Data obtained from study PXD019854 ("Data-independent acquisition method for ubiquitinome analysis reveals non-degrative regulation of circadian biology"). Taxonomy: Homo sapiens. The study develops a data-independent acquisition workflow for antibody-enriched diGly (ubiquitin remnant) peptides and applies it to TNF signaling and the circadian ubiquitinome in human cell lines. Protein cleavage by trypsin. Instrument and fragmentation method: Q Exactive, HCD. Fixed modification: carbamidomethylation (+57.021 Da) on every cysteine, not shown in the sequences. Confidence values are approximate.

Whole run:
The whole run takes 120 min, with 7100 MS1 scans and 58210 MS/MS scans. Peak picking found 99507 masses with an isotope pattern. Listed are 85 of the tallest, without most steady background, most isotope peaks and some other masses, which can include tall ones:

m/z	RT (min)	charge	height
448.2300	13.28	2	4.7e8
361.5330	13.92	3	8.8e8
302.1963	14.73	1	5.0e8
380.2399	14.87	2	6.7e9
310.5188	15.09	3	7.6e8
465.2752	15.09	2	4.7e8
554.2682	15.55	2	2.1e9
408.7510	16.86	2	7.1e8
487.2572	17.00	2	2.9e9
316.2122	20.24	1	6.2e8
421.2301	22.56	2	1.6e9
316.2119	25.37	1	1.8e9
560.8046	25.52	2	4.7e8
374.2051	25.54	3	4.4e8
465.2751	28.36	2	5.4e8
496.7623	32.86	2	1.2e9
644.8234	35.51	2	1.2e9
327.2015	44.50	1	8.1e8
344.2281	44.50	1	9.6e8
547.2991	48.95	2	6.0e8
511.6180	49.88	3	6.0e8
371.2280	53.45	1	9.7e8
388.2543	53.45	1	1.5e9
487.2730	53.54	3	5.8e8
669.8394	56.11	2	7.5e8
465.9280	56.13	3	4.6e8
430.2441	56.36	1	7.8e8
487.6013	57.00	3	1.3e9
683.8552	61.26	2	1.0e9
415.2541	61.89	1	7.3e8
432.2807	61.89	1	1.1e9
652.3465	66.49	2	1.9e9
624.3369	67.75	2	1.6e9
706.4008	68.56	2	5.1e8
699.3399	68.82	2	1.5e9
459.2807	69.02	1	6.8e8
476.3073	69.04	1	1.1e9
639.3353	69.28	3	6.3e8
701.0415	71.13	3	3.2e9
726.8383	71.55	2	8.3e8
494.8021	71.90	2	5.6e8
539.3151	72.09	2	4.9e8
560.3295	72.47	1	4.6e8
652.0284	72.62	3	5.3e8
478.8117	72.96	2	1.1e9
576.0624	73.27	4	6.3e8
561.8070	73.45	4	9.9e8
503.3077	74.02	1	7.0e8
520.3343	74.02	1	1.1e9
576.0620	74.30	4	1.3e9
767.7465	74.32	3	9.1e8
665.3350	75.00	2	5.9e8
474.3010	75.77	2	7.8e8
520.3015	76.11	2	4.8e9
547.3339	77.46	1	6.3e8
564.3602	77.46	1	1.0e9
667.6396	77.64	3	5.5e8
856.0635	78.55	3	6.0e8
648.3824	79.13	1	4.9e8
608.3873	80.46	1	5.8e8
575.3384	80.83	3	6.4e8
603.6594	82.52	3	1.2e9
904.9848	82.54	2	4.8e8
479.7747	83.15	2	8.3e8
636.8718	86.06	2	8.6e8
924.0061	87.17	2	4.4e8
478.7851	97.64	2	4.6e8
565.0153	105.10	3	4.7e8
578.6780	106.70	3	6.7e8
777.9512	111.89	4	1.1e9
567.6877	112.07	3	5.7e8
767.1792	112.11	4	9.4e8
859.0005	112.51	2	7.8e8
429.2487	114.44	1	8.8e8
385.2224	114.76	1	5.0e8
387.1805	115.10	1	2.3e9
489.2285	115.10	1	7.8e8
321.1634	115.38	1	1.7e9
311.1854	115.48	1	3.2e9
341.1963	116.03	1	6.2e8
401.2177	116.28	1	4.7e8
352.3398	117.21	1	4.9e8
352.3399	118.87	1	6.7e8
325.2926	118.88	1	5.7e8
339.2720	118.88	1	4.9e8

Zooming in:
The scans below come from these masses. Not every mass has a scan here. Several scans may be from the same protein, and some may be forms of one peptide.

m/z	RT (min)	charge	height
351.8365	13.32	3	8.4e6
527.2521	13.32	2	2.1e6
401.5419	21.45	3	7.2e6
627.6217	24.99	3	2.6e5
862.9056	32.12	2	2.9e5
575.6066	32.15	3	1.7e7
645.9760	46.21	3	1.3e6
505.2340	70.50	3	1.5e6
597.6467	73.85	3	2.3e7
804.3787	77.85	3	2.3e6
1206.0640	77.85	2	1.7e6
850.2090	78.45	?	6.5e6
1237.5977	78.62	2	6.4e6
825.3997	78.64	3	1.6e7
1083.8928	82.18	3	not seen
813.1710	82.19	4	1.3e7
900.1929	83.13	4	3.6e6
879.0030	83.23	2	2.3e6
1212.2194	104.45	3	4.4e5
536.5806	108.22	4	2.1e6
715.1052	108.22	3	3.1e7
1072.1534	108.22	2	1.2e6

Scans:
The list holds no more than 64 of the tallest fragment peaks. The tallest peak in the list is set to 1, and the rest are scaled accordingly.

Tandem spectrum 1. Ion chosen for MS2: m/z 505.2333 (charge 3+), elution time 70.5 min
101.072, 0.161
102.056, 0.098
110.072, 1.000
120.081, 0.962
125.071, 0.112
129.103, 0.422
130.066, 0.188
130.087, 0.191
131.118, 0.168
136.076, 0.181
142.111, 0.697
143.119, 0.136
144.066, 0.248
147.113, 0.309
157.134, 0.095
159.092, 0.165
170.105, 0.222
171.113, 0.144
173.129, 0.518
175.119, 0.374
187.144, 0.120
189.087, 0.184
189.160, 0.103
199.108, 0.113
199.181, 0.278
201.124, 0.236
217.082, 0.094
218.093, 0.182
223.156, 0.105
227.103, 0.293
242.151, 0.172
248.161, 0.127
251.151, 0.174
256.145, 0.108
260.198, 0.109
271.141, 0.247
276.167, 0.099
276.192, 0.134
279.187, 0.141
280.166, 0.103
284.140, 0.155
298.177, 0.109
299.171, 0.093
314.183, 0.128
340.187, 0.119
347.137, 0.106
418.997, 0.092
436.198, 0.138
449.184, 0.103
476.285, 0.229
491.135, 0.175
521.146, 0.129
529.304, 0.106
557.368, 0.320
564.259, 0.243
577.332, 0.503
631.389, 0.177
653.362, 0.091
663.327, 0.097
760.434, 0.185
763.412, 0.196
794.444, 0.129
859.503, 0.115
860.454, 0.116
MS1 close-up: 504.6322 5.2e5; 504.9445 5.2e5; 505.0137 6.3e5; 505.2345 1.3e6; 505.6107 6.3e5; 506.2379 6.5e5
Matched peaks: no assignments
Plausible peptides: no confident match

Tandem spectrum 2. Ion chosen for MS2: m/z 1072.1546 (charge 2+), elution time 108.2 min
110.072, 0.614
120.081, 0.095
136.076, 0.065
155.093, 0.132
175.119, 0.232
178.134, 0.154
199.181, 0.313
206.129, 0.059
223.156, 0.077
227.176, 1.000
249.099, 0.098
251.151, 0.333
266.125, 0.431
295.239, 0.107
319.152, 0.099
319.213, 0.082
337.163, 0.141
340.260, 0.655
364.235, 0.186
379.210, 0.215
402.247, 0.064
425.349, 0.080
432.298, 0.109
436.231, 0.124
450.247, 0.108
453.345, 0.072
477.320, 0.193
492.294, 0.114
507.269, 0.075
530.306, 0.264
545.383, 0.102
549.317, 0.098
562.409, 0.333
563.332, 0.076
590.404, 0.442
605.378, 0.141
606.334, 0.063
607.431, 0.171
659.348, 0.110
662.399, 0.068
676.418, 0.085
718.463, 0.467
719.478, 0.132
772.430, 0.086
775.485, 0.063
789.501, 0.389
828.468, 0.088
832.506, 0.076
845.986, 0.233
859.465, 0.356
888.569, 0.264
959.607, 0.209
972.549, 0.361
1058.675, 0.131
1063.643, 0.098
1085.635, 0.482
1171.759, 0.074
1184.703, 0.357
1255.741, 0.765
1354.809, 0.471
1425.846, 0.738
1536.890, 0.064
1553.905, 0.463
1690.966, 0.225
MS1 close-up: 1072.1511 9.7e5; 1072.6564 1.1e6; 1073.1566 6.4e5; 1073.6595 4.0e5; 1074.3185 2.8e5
Matched peaks:
175.119 y1 +R
402.247 y3 +QV
530.306 y4 +Q
659.348 y5 +E
772.430 y6 +L
859.465 y7 +S
972.549 y8 +L
1085.635 y9 +I
1184.703 y10 +V
1255.741 y11 +A
1354.809 y12 +V
1425.846 y13 +A
1553.905 y14 +Q
1690.966 y15 +H
845.986 y15^2+
227.176 b2 +LL
340.260 b3 +I
453.345 b4 +L
590.404 b5 +H
718.463 b6 +Q
789.501 b7 +A
888.569 b8 +V
959.607 b9 +A
1058.675 b10 +V
1171.759 b11 +I
1536.890 y14-NH3
199.181 a2
425.349 a4
562.409 a5
1063.643 parent-NH3^2+
223.156 int LH-CO
251.151 int LH
266.125 int HQ
337.163 int HQA
364.235 int ILH
379.210 int LHQ
436.231 int HQAV
450.247 int LHQA
477.320 int LILH
492.294 int ILHQ
110.072 immonium H
Plausible peptides:
- LLILHQAVAVILSLEQQVR, probability 0.99

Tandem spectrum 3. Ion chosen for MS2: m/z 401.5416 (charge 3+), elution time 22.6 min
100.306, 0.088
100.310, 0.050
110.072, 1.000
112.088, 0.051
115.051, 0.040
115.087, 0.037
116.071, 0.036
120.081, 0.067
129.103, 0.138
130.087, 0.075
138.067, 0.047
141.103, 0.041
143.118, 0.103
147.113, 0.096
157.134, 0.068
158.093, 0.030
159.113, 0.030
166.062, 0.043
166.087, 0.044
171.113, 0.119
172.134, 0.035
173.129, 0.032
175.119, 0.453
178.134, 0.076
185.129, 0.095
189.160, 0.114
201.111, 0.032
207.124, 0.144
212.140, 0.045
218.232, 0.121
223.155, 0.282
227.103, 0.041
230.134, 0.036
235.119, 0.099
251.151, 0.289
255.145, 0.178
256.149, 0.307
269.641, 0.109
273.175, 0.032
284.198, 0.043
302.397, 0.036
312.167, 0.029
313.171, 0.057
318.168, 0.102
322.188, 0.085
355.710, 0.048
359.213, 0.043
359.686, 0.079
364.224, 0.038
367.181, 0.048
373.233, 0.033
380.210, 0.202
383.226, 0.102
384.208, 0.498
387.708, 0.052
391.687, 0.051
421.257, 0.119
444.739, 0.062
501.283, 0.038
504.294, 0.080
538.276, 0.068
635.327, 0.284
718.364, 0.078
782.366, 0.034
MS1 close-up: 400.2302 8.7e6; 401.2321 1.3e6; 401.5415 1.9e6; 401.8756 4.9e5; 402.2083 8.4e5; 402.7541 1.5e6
Matched peaks:
175.119 y1 +R
201.111 y3^2+ +PE
538.276 y4 +H
269.641 y4^2+
635.327 y5 +P
318.168 y5^2+
782.366 y6 +M(+15.99)
391.687 y6^2+
251.151 b2 +HL
322.188 b3 +A
421.257 b4 +V
158.093 y1-NH3
718.364 y6-CH4SO
359.686 y6-CH4SO^2+
504.294 b5-CH4SO
223.155 a2
380.210 parent-CH4SO^3+
143.118 int AV-CO
157.134 int LA-CO
171.113 int AV
185.129 int LA
207.124 int PH-CO
227.103 int PE
235.119 int PH
284.198 int LAV
110.072 immonium H
112.088 immonium R-NH3
Plausible peptides:
- HLAVM(+15.99)PHPER, probability 0.99

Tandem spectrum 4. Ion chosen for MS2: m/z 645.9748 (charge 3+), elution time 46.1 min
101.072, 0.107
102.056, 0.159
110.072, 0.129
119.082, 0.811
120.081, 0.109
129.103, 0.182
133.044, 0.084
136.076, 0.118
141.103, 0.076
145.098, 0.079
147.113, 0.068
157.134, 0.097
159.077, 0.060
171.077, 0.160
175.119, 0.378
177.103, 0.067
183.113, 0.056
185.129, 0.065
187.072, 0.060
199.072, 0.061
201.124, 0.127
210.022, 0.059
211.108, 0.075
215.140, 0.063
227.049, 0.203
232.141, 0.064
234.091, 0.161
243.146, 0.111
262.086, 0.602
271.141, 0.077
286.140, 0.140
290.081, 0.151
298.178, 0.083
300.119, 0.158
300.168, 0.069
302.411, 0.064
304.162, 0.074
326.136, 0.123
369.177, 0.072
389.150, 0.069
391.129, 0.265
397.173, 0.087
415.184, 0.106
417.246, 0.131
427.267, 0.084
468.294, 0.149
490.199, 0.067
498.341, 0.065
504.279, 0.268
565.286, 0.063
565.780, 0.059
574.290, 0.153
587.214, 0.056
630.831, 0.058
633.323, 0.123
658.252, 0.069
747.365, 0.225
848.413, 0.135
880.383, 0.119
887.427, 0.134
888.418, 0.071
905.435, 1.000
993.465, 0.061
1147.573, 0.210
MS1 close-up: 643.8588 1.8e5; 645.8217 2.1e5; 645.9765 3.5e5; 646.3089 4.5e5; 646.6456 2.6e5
Matched peaks:
175.119 y1 +R
304.162 y2 +E
417.246 y3 +L
504.279 y4 +S
633.323 y5 +E
747.365 y6 +N
848.413 y7 +T
905.435 y8 +G
1147.573 y9 +K(+114.04)
574.290 y9^2+
630.831 y10^2+ +L
262.086 b2 +TC
391.129 b3 +E
490.199 b4 +V
887.427 y8-H2O
565.286 y9-H2O^2+
565.780 y9-NH3^2+
587.214 b5-H2O
658.252 b6-H2O
234.091 a2
157.134 int AL-CO
159.077 int GT
183.113 int SL-H2O
185.129 int AL
187.072 int DA
201.124 int SL
286.140 int VDA
290.081 int CE
300.168 int K(+114.04)G
389.150 int CEV
415.184 int EVDA
427.267 int ALK(+114.04)
102.056 immonium E
133.044 immonium C(cam)
Plausible peptides:
- TCEVDALK(+114.04)GTNESLER, probability 0.99

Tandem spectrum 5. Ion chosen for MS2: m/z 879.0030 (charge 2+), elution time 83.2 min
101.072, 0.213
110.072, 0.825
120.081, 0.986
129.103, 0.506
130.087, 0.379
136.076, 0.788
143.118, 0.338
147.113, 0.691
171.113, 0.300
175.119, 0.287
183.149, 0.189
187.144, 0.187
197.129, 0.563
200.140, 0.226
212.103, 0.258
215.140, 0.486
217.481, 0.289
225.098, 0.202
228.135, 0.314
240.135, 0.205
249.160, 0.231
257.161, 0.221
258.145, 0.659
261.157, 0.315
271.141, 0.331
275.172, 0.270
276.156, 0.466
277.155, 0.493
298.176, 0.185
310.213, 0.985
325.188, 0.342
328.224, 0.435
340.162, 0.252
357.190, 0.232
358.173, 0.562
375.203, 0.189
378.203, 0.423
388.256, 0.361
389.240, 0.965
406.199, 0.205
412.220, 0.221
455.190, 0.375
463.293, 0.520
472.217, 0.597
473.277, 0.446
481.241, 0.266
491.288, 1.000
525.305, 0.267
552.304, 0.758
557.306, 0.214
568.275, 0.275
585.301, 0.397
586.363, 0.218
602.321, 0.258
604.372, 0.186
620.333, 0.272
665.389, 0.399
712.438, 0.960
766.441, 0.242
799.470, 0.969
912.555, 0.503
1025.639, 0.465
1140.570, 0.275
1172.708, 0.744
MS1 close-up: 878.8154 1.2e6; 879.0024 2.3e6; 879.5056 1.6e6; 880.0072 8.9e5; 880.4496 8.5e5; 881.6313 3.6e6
Matched peaks:
147.113 y1 +K
275.172 y2 +Q
388.256 y3 +L
712.438 y6 +PNL
799.470 y7 +S
912.555 y8 +L
1025.639 y9 +L
1172.708 y10 +F
358.173 b2 +DK(+114.04)
472.217 b3 +N
585.301 b4 +I
129.103 y1-H2O
130.087 y1-NH3
257.161 y2-H2O
258.145 y2-NH3
340.162 b2-H2O
455.190 b3-NH3
568.275 b4-NH3
557.306 a4
298.176 int LSP
325.188 int PNL
375.203 int NIF
412.220 int LSPN
101.072 immonium Q
120.081 immonium F
Plausible peptides:
- DK(+114.04)NIFLLSPNLLQK, probability 0.99

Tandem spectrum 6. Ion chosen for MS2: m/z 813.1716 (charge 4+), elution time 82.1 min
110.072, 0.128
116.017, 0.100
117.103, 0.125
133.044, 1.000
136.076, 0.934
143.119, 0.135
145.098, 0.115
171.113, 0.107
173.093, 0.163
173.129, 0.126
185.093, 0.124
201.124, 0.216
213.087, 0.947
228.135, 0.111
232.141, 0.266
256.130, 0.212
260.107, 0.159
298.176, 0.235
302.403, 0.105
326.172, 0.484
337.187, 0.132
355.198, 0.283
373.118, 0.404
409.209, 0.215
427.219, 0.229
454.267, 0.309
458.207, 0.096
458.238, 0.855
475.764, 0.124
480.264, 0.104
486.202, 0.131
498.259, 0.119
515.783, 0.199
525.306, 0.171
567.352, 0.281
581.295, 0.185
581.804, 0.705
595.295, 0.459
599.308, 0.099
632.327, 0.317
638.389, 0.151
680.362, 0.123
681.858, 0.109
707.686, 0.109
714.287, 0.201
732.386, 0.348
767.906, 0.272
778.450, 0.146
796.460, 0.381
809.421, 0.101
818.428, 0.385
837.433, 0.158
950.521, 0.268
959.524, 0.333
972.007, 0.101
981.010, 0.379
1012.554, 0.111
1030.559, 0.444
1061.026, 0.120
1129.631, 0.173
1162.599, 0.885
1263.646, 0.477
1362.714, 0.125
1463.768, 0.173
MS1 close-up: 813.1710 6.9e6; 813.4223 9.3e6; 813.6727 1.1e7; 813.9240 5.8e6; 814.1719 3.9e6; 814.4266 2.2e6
Matched peaks:
232.141 y2 +GR
458.238 y4 +PE
595.295 y5 +H
837.433 y6 +K(+114.04)
950.521 y7 +L
475.764 y7^2+
1162.599 y9 +PD
581.804 y9^2+
1263.646 y10 +T
632.327 y10^2+
1362.714 y11 +V
681.858 y11^2+
1463.768 y12 +T
732.386 y12^2+
767.906 y13^2+ +A
818.428 y14^2+ +T
981.010 y17^2+ +PDI
1061.026 y18^2+ +C
707.686 y18^3+
525.306 b6
638.389 b7 +I
796.460 b9 +SA
959.524 b10 +Y
1030.559 b11 +A
1129.631 b12 +V
809.421 y14-H2O^2+
972.007 y17-H2O^2+
778.450 b9-H2O
1012.554 b11-H2O
143.119 int AV-CO
145.098 int TA-CO
171.113 int AV
173.093 int TA
173.129 int SL-CO
185.093 int PD-CO
201.124 int SL
213.087 int PD
260.107 int VC
298.176 int VTP
326.172 int PDI
355.198 int PGSL
373.118 int CPD
427.219 int PDIT
454.267 int PGSLV
486.202 int CPDI
498.259 int PDITA
567.352 int PGSLVI
599.308 int PDITAT
110.072 immonium H
133.044 immonium C(cam)
136.076 immonium Y
Plausible peptides:
- APGSLVISAYAVCPDITATVTPDLK(+114.04)HPEGR, probability 0.98

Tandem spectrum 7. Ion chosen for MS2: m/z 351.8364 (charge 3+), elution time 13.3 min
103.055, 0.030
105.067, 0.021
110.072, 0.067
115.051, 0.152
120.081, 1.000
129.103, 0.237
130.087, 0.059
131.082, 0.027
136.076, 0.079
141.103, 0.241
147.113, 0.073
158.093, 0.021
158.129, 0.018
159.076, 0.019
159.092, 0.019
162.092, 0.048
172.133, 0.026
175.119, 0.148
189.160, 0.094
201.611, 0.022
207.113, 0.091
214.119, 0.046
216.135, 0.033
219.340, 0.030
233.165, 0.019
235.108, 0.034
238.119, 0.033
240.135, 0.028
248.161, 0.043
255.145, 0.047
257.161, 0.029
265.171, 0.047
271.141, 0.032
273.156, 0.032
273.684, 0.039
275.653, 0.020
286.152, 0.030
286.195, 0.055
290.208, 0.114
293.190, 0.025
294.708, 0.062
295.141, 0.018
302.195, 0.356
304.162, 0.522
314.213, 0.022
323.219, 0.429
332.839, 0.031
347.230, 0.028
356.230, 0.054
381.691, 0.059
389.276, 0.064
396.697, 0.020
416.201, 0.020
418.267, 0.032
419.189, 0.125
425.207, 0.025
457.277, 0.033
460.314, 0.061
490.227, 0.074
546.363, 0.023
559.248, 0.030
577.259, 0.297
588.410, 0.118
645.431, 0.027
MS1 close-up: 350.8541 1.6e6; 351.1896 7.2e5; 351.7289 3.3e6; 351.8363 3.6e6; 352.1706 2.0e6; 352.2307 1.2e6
Matched peaks:
175.119 y1 +R
304.162 y2 +E
419.189 y3 +D
490.227 y4 +A
577.259 y5 +S
235.108 b2 +FS
158.093 y1-NH3
286.152 y2-H2O
559.248 y5-H2O
207.113 a2
131.082 int SA-CO
159.076 int SA
120.081 immonium F
Plausible peptides:
- FSK(+114.04)SADER, probability 0.99

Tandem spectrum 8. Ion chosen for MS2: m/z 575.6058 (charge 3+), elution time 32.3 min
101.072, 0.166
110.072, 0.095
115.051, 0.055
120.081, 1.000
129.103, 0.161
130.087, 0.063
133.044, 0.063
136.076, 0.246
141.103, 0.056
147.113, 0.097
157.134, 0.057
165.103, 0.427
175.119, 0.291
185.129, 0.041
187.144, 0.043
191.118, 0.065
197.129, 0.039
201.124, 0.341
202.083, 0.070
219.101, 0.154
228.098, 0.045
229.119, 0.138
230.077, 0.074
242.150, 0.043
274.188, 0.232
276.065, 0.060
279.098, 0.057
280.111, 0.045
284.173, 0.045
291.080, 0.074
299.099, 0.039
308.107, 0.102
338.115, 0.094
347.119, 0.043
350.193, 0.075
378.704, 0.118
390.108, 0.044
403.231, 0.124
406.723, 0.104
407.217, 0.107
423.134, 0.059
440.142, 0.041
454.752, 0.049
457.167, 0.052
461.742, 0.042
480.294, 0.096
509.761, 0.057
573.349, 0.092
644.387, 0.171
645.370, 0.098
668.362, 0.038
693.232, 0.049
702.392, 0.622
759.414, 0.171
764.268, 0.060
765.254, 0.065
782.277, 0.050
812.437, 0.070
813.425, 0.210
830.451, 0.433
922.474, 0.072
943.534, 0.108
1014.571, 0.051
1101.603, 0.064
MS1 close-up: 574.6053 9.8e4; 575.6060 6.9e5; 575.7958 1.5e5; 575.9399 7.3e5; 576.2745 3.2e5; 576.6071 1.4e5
Matched peaks:
175.119 y1 +R
274.188 y2 +V
403.231 y3 +E
645.370 y4 +K(+114.04)
702.392 y5 +G
830.451 y6 +Q
943.534 y7 +I
1014.571 y8 +A
1101.603 y9 +S
308.107 b2 +FC
423.134 b3 +D
782.277 b7
812.437 y6-H2O
813.425 y6-NH3
406.723 y6-H2O^2+
407.217 y6-NH3^2+
693.232 b6-H2O
764.268 b7-H2O
765.254 b7-NH3
280.111 a2
157.134 int AI-CO
185.129 int AI
201.124 int EV-CO
202.083 int NS
229.119 int EV
230.077 int DN
242.150 int IQ
276.065 int CD
390.108 int CDN
101.072 immonium Q
120.081 immonium F
133.044 immonium C(cam)
Plausible peptides:
- FCDNSSAIQGK(+114.04)EVR, probability 0.99

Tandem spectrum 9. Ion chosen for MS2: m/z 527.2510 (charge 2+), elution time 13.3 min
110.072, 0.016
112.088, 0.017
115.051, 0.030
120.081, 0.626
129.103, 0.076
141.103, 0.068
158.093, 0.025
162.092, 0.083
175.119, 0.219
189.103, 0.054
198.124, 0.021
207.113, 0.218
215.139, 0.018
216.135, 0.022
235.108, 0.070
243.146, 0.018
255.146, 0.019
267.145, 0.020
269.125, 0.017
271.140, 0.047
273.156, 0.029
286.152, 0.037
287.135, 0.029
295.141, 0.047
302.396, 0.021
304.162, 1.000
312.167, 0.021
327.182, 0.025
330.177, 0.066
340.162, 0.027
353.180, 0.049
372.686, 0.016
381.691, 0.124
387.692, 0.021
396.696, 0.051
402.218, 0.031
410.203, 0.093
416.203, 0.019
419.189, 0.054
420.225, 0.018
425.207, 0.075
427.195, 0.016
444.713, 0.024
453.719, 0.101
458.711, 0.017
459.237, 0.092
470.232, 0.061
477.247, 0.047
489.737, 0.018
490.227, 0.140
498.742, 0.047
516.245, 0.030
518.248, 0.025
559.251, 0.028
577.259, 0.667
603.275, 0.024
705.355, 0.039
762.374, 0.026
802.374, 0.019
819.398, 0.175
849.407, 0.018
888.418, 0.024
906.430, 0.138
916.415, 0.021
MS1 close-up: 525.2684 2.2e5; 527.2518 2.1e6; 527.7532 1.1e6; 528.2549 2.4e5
Same neutral mass as scan 7, at another charge and at about the same time. Shared peaks include scan 7's b2, y1, y2, y3, y4 and y5.
Matched peaks:
175.119 y1 +R
304.162 y2 +E
419.189 y3 +D
490.227 y4 +A
577.259 y5 +S
819.398 y6 +K(+114.04)
410.203 y6^2+
906.430 y7 +S
453.719 y7^2+
235.108 b2 +FS
477.247 b3 +K(+114.04)
158.093 y1-NH3
286.152 y2-H2O
287.135 y2-NH3
559.251 y5-H2O
802.374 y6-NH3
888.418 y7-H2O
444.713 y7-H2O^2+
459.237 b3-H2O
207.113 a2
518.248 parent-H2O^2+
312.167 int SK(+114.04)-H2O
330.177 int SK(+114.04)
516.245 int K(+114.04)SAD
112.088 immonium R-NH3
120.081 immonium F
Plausible peptides:
- FSK(+114.04)SADER, probability 0.99

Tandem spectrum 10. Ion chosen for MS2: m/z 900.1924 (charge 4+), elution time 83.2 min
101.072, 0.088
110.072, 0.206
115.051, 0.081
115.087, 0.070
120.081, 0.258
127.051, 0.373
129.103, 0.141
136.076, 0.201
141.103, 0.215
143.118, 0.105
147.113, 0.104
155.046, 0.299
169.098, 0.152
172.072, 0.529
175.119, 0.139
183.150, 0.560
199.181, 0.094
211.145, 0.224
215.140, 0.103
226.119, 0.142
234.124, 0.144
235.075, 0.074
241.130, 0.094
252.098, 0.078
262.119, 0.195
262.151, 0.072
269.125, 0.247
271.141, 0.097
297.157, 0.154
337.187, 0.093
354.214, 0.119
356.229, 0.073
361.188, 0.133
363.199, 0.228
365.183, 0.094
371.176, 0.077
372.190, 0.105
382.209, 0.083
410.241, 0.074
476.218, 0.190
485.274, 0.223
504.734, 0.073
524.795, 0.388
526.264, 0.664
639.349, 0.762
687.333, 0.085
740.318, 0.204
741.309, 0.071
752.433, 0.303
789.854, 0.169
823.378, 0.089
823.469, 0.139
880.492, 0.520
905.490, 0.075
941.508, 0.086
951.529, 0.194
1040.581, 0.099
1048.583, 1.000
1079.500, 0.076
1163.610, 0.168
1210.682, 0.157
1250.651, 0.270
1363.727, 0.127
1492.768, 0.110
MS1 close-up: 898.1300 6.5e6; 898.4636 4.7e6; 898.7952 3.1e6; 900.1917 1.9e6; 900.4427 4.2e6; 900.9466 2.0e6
Matched peaks:
175.119 y1 +R
262.151 y2 +S
363.199 y3 +T
526.264 y4 +Y
639.349 y5 +I
752.433 y6 +I
823.469 y7 +A
880.492 y8 +G
951.529 y9 +A
1048.583 y10 +P
524.795 y10^2+
1163.610 y11 +D
1250.651 y12 +S
1363.727 y13 +L
1492.768 y14 +E
172.072 b2 +GN
269.125 b3 +P
382.209 b4 +I
740.318 b15^2+
155.046 b2-NH3
252.098 b3-NH3
365.183 b4-NH3
241.130 a3
354.214 a4
115.051 int GG
141.103 int PA-CO
169.098 int PA
183.150 int PI-CO
211.145 int PI
226.119 int PAG
271.141 int GNV
297.157 int PAGA
356.229 int LK(+114.04)
371.176 int PIC
372.190 int K(+114.04)E
410.241 int PAGAI
485.274 int LK(+114.04)E
101.072 immonium Q
110.072 immonium H
136.076 immonium Y
Plausible peptides:
- GNPICSLHDQGAGGN(+0.98)GNVLK(+114.04)ELSDPAGAIIYTSR as its M+1 isotope, probability 0.80
- GNPICSLHDQ(+0.98)GAGGNGNVLK(+114.04)ELSDPAGAIIYTSR as its M+1 isotope, probability 0.05
- another sequence or form, probability 0.15

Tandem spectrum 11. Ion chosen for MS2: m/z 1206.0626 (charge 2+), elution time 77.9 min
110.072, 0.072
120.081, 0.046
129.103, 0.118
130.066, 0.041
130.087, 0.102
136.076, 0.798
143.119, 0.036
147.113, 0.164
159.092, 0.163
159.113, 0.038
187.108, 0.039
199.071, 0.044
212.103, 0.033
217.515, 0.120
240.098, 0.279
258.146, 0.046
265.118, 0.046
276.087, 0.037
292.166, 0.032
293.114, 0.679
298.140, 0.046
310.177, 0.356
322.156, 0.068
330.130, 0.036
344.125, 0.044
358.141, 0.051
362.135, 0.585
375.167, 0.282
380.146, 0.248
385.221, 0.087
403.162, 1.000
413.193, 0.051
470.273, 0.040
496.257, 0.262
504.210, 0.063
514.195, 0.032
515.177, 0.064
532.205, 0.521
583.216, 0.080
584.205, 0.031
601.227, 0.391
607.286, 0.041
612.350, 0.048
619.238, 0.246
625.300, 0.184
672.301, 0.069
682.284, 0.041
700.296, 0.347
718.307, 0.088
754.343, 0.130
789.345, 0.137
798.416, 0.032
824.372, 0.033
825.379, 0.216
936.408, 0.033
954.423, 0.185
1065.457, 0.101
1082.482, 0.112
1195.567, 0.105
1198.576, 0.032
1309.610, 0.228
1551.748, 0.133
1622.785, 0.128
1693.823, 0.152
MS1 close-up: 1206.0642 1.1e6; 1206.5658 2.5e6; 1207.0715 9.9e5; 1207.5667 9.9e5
Matched peaks:
147.113 y1 +K
310.177 y2 +Y
496.257 y3 +W
625.300 y4 +E
754.343 y5 +E
825.379 y6 +A
954.423 y7 +E
1082.482 y8 +Q
1195.567 y9 +L
1309.610 y10 +N
1551.748 y11 +K(+114.04)
1622.785 y12 +A
1693.823 y13 +A
240.098 b2 +(-17.03)-QQ
403.162 b3 +Y
532.205 b4 +E
619.238 b5 +S
718.307 b6 +V
789.345 b7 +A
129.103 y1-H2O
130.087 y1-NH3
292.166 y2-H2O
607.286 y4-H2O
936.408 y7-H2O
1065.457 y8-NH3
514.195 b4-H2O
515.177 b4-NH3
601.227 b5-H2O
700.296 b6-H2O
212.103 a2
375.167 a3
504.210 a4
159.113 int SV-CO
187.108 int SV
258.146 int SVA
265.118 int YE-CO
293.114 int YE
330.130 int EAE
362.135 int YES-H2O
380.146 int YES
385.221 int AAK(+114.04)
470.273 int K(+114.04)NL
136.076 immonium Y
159.092 immonium W
Plausible peptides:
- (-17.03)-QQYESVAAK(+114.04)NLQEAEEWYK, probability 0.99

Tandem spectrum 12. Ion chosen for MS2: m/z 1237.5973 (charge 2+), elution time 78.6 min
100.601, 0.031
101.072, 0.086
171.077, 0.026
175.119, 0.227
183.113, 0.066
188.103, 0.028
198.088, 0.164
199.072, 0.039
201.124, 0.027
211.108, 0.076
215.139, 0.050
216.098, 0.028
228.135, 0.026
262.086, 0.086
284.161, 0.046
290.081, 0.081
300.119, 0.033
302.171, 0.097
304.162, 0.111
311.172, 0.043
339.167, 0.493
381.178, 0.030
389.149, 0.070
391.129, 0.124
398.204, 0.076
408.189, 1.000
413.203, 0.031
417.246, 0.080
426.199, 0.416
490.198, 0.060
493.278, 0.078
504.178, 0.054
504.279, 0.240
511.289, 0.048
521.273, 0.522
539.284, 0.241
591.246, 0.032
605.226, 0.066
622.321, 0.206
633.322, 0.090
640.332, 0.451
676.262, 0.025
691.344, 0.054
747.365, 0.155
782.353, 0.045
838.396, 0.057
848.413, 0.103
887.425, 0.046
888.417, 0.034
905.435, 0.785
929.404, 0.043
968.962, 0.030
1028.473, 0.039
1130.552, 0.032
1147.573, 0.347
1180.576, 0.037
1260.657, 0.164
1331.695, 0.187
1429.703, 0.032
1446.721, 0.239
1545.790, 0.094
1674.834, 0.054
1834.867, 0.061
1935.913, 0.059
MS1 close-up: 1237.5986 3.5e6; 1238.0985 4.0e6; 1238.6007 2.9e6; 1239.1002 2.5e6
Against scan 4, this peptide measures about 538.28 Da heavier. Shared peaks include scan 4's y2, y3, y4, y5, y6, y7, y8 and y9. Moved by the same mass: scan 4's b3 to 929.404 (b8 here), b4 to 1028.473 (b9 here).
Matched peaks:
175.119 y1 +R
304.162 y2 +E
417.246 y3 +L
504.279 y4 +S
633.322 y5 +E
747.365 y6 +N
848.413 y7 +T
905.435 y8 +G
1147.573 y9 +K(+114.04)
1260.657 y10 +L
1331.695 y11 +A
1446.721 y12 +D
1545.790 y13 +V
1674.834 y14 +E
1834.867 y15 +C
1935.913 y16 +T
211.108 b2 +(-17.03)-QV
339.167 b3 +Q
426.199 b4 +S
539.284 b5 +L
640.332 b6 +T
929.404 b8 +CE
1028.473 b9 +V
887.425 y8-H2O
1130.552 y9-NH3
1429.703 y12-NH3
408.189 b4-H2O
521.273 b5-H2O
622.321 b6-H2O
782.353 b7-H2O
183.113 a2
311.172 a3
398.204 a4
511.289 a5
188.103 int QS-CO
198.088 int QS-H2O
201.124 int SL
215.139 int LT
216.098 int QS
228.135 int VQ
262.086 int TC
284.161 int SLT-H2O
290.081 int CE
302.171 int SLT
389.149 int CEV
391.129 int TCE
490.198 int TCEV
504.178 int CEVD
101.072 immonium Q
Plausible peptides:
- (-17.03)-QVQSLTCEVDALK(+114.04)GTNESLER, probability 0.99

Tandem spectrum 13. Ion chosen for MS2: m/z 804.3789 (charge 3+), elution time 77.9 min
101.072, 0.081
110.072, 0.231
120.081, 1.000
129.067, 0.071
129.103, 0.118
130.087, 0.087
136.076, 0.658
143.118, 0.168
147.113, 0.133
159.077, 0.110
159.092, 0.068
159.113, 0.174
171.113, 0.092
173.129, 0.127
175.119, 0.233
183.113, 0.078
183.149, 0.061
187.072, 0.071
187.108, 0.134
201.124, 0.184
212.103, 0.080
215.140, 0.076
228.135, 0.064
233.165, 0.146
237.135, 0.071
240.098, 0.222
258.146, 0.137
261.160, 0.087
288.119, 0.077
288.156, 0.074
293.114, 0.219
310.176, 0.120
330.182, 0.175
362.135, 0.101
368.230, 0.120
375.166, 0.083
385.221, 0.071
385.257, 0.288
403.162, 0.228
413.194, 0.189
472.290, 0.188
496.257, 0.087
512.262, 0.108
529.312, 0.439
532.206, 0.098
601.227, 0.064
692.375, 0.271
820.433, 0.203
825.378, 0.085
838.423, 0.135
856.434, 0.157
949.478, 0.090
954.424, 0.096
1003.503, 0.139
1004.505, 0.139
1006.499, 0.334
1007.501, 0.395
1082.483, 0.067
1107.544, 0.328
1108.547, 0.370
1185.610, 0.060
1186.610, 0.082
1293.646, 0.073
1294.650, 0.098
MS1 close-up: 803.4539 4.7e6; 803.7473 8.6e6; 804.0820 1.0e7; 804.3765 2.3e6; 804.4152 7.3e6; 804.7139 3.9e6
The same neutral mass as scan 11, at another charge and at about the same time. The peaks in common include that scan's b3, b4, y1, y2, y3, y6, y7 and y8.
Matched peaks:
147.113 y1 +K
310.176 y2 +Y
496.257 y3 +W
825.378 y6 +AEE
413.194 y6^2+
954.424 y7 +E
1082.483 y8 +Q
240.098 b2 +(-17.03)-QQ
403.162 b3 +Y
532.206 b4 +E
129.103 y1-H2O
130.087 y1-NH3
601.227 b5-H2O
212.103 a2
375.166 a3
258.146 int SVA
385.221 int AAK(+114.04)
101.072 immonium Q
136.076 immonium Y
159.092 immonium W
Plausible peptides:
- (-17.03)-QQYESVAAK(+114.04)NLQEAEEWYK, probability 0.99
Probable co-eluting peptide: FQHVGTSVFLSVTGEQYGSPIR, 3+, precursor 803.75. Ions: y1 175.119, y3 385.257, y4 472.290, b4 512.262, y5 529.312, y6 692.375, y7 820.433, b8 856.434, y8 949.478, b9 1003.503, y9 1006.499, y10 1107.544, y12 1293.646

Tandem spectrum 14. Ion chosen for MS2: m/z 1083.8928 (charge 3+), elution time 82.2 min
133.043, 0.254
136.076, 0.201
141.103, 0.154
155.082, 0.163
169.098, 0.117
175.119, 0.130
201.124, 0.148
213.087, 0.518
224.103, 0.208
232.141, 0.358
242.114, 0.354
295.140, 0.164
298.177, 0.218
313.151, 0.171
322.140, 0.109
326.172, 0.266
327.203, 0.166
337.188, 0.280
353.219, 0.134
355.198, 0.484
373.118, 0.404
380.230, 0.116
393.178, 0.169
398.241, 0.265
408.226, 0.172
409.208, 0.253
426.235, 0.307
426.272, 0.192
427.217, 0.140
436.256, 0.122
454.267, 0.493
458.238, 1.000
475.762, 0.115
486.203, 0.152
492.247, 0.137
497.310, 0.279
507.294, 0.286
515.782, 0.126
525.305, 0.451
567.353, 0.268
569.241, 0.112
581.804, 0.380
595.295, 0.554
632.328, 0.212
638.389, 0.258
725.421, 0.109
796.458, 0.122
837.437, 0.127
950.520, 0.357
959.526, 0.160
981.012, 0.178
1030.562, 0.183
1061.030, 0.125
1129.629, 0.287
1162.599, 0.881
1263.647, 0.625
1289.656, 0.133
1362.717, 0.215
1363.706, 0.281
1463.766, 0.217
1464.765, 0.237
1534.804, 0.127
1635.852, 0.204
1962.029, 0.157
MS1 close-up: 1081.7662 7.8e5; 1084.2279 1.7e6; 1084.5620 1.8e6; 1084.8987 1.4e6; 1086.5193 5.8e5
The same neutral mass as scan 6, in a different charge state and at about the same time. Recurring here: that scan's y9, y9^2+, y10, y10^2+, y11, y12, y17^2+ and y18^2+.
Matched peaks:
175.119 y1 +R
232.141 y2 +G
458.238 y4 +PE
595.295 y5 +H
837.437 y6 +K(+114.04)
950.520 y7 +L
475.762 y7^2+
1162.599 y9 +PD
581.804 y9^2+
1263.647 y10 +T
632.328 y10^2+
1362.717 y11 +V
1463.766 y12 +T
1534.804 y13 +A
1635.852 y14 +T
981.012 y17^2+ +PDI
1061.030 y18^2+ +C
169.098 b2 +AP
313.151 b4 +GS
426.235 b5 +L
525.305 b6 +V
638.389 b7 +I
725.421 b8 +S
796.458 b9 +A
959.526 b10 +Y
1030.562 b11 +A
1129.629 b12 +V
1289.656 b13 +C
295.140 b4-H2O
408.226 b5-H2O
507.294 b6-H2O
141.103 a2
398.241 a5
497.310 a6
155.082 int PG
201.124 int SL
213.087 int PD
224.103 int PGS-H2O
242.114 int PGS
298.177 int VTP
322.140 int SAY
326.172 int PDI
355.198 int PGSL
373.118 int CPD
393.178 int SAYA
427.217 int PDIT
454.267 int PGSLV
486.203 int CPDI
567.353 int PGSLVI
133.043 immonium C(cam)
136.076 immonium Y
1464.765 y12 13C
Plausible peptides:
- APGSLVISAYAVCPDITATVTPDLK(+114.04)HPEGR, probability 0.99

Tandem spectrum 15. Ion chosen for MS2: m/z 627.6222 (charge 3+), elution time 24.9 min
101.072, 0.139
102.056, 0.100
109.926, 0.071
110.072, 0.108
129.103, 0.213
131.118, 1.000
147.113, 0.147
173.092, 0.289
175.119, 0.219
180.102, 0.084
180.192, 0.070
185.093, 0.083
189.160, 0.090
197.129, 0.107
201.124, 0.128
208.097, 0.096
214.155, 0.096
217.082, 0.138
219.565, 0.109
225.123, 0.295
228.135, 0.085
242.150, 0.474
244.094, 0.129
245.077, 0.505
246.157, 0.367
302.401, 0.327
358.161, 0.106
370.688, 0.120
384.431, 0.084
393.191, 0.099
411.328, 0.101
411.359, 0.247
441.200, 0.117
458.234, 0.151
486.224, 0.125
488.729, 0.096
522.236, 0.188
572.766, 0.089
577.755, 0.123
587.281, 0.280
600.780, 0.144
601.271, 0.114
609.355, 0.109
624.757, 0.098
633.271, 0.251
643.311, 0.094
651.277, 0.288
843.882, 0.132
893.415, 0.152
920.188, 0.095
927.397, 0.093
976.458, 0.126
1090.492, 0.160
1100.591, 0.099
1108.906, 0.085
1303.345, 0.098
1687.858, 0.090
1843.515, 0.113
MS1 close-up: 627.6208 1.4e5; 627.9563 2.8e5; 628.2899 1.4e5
Matched peaks:
175.119 y1 +R
246.157 y2 +A
393.191 y3 +M(+15.99)
522.236 y4 +E
651.277 y5 +E
893.415 y6 +K(+114.04)
577.755 y8^2+ +NM(+15.99)
242.150 b2 +LQ
486.224 b4 +DE
458.234 y4-CH4SO
587.281 y5-CH4SO
633.271 y5-H2O
976.458 y7-CH4SO
1090.492 y8-CH4SO
225.123 b2-NH3
214.155 a2
358.161 int DEI
101.072 immonium Q
102.056 immonium E
Plausible peptides:
- LQDEIQNM(+15.99)K(+114.04)EEM(+15.99)AR, probability 0.99

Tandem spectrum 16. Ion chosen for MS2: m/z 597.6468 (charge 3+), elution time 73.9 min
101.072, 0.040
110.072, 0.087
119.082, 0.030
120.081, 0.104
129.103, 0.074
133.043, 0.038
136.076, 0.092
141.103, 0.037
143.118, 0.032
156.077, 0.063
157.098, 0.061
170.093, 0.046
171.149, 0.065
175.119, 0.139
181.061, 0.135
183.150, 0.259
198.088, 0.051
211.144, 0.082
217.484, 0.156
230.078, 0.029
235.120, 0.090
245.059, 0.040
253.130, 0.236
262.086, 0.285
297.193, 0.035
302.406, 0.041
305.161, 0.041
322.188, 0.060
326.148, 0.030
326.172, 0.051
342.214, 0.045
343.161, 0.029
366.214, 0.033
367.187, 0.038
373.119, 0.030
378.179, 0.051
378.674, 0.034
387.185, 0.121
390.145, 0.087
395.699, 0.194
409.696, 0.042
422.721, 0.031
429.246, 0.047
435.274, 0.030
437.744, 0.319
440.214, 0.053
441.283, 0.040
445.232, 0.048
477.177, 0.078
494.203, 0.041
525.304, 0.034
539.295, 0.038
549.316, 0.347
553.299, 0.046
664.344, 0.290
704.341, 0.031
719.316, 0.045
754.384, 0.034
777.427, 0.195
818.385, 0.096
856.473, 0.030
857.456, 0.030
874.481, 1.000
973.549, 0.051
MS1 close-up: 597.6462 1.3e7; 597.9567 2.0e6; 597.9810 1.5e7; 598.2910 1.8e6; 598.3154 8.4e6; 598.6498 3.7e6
Matched peaks:
175.119 y1 +R
322.188 y2 +F
435.274 y3 +I
549.316 y4 +N
664.344 y5 +D
777.427 y6 +L
874.481 y7 +P
437.744 y7^2+
973.549 y8 +V
262.086 b2 +NM(+15.99)
390.145 b3 +Q
477.177 b4 +S
719.316 b5 +K(+114.04)
818.385 b6 +V
409.696 b6^2+
305.161 y2-NH3
856.473 y7-H2O
857.456 y7-NH3
198.088 b2-CH4SO
245.059 b2-NH3
326.148 b3-CH4SO
373.119 b3-NH3
754.384 b6-CH4SO
183.150 int PL-CO
211.144 int PL
230.078 int DN
326.172 int PLD
342.214 int K(+114.04)V
343.161 int LDN
429.246 int SK(+114.04)V
440.214 int PLDN
441.283 int K(+114.04)VV
553.299 int PLDNI
101.072 immonium Q
120.081 immonium F
Plausible peptides:
- NM(+15.99)QSK(+114.04)VVPLDNIFR, probability 0.99

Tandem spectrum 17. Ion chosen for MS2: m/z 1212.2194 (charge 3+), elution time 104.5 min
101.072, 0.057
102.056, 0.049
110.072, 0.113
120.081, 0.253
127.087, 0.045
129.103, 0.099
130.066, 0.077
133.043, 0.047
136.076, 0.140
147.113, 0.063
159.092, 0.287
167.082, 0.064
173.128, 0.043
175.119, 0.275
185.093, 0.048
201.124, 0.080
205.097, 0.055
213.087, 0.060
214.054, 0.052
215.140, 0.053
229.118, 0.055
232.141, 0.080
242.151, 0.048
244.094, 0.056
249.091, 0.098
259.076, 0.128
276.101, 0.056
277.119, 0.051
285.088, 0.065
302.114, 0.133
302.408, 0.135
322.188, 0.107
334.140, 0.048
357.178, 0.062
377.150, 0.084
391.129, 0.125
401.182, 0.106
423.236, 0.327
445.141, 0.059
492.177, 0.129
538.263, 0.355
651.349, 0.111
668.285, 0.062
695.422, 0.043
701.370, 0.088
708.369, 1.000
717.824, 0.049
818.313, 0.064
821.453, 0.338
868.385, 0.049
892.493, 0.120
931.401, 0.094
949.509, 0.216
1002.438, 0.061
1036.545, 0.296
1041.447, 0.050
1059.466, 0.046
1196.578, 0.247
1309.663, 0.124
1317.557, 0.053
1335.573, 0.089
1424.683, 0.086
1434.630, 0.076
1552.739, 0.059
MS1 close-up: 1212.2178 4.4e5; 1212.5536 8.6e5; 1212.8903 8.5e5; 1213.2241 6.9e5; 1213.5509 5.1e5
Matched peaks:
175.119 y1 +R
322.188 y2 +F
423.236 y3 +T
538.263 y4 +D
651.349 y5 +L
708.369 y6 +G
821.453 y7 +I
892.493 y8 +A
949.509 y9 +G
1036.545 y10 +S
1196.578 y11 +C
1309.663 y12 +L
1424.683 y13 +D
1552.739 y14 +Q
818.313 b7
931.401 b8 +L
1002.438 b9 +A
1059.466 b10 +G
1335.573 b12 +FE
668.285 b12^2+
1434.630 b13 +V
717.824 b13^2+
868.385 b15^2+ +WD
213.087 b2-CH4SO
259.076 b2-H2O
445.141 b4-H2O
1041.447 b10-H2O
1317.557 b12-H2O
102.056 a1
249.091 a2
173.128 int VT-CO
201.124 int VT
205.097 int GF
229.118 int EV
242.151 int LAG
244.094 int QD
276.101 int M(+15.99)Q
277.119 int FE
302.114 int WD
334.140 int DAF
357.178 int QDL
377.150 int TM(+15.99)Q
391.129 int M(+15.99)QD
401.182 int VWD
492.177 int TM(+15.99)QD
101.072 immonium Q
110.072 immonium H
120.081 immonium F
133.043 immonium C(cam)
159.092 immonium W
Plausible peptides:
- EM(+15.99)ADAFHLAGFEVWDVTM(+15.99)QDLCSGAIGLDTFR, probability 0.99

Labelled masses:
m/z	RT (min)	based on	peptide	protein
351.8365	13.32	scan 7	FSK(+114.04)SADER	AMFR
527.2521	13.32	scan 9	FSK(+114.04)SADER	AMFR
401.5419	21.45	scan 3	HLAVM(+15.99)PHPER	PFAS
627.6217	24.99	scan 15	LQDEIQNM(+15.99)K(+114.04)EEM(+15.99)AR	VIM
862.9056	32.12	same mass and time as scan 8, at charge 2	FCDNSSAIQGK(+114.04)EVR	PFAS
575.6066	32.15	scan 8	FCDNSSAIQGK(+114.04)EVR	PFAS
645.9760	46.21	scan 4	TCEVDALK(+114.04)GTNESLER	VIM
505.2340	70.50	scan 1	unlabelled	-
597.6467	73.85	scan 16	NM(+15.99)QSK(+114.04)VVPLDNIFR	PEX1
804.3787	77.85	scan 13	(-17.03)-QQYESVAAK(+114.04)NLQEAEEWYK	VIM
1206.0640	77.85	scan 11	(-17.03)-QQYESVAAK(+114.04)NLQEAEEWYK	VIM
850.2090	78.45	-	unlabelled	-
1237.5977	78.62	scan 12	(-17.03)-QVQSLTCEVDALK(+114.04)GTNESLER	VIM
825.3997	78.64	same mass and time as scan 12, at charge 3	(-17.03)-QVQSLTCEVDALK(+114.04)GTNESLER	VIM
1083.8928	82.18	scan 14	APGSLVISAYAVCPDITATVTPDLK(+114.04)HPEGR	PFAS
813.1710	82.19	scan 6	APGSLVISAYAVCPDITATVTPDLK(+114.04)HPEGR	PFAS
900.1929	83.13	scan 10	GNPICSLHDQGAGGN(+0.98)GNVLK(+114.04)ELSDPAGAIIYTSR as its M+1 isotope (uncertain)	PFAS
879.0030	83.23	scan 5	DK(+114.04)NIFLLSPNLLQK	PEX1
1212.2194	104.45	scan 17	EM(+15.99)ADAFHLAGFEVWDVTM(+15.99)QDLCSGAIGLDTFR	PFAS
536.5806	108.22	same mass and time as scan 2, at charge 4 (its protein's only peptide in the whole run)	LLILHQAVAVILSLEQQVR	TCF4 (or a close relative) (rests on one peptide)
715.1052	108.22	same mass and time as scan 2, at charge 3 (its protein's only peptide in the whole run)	LLILHQAVAVILSLEQQVR	TCF4 (or a close relative) (rests on one peptide)
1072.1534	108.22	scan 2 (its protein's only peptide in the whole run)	LLILHQAVAVILSLEQQVR	TCF4 (or a close relative) (rests on one peptide)

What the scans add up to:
- Scans 3, 6, 8, 10, 14 and 17: 5 peptides of Phosphoribosylformylglycinamidine synthase (PFAS, O15067). These scans cover residues 269-282, 508-541, 819-848, 1078-1109 and 1291-1300 of its 1338 residues.
- Scans 4, 11, 12, 13 and 15: 4 peptides of Vimentin (VIM, P08670). These scans cover residues 274-292, 322-342 and 365-378 of its 466 residues.
- Scans 5 and 16: 2 peptides of Peroxisomal ATPase PEX1 (PEX1, O43933). These scans cover residues 275-288 and 512-525 of its 1283 residues.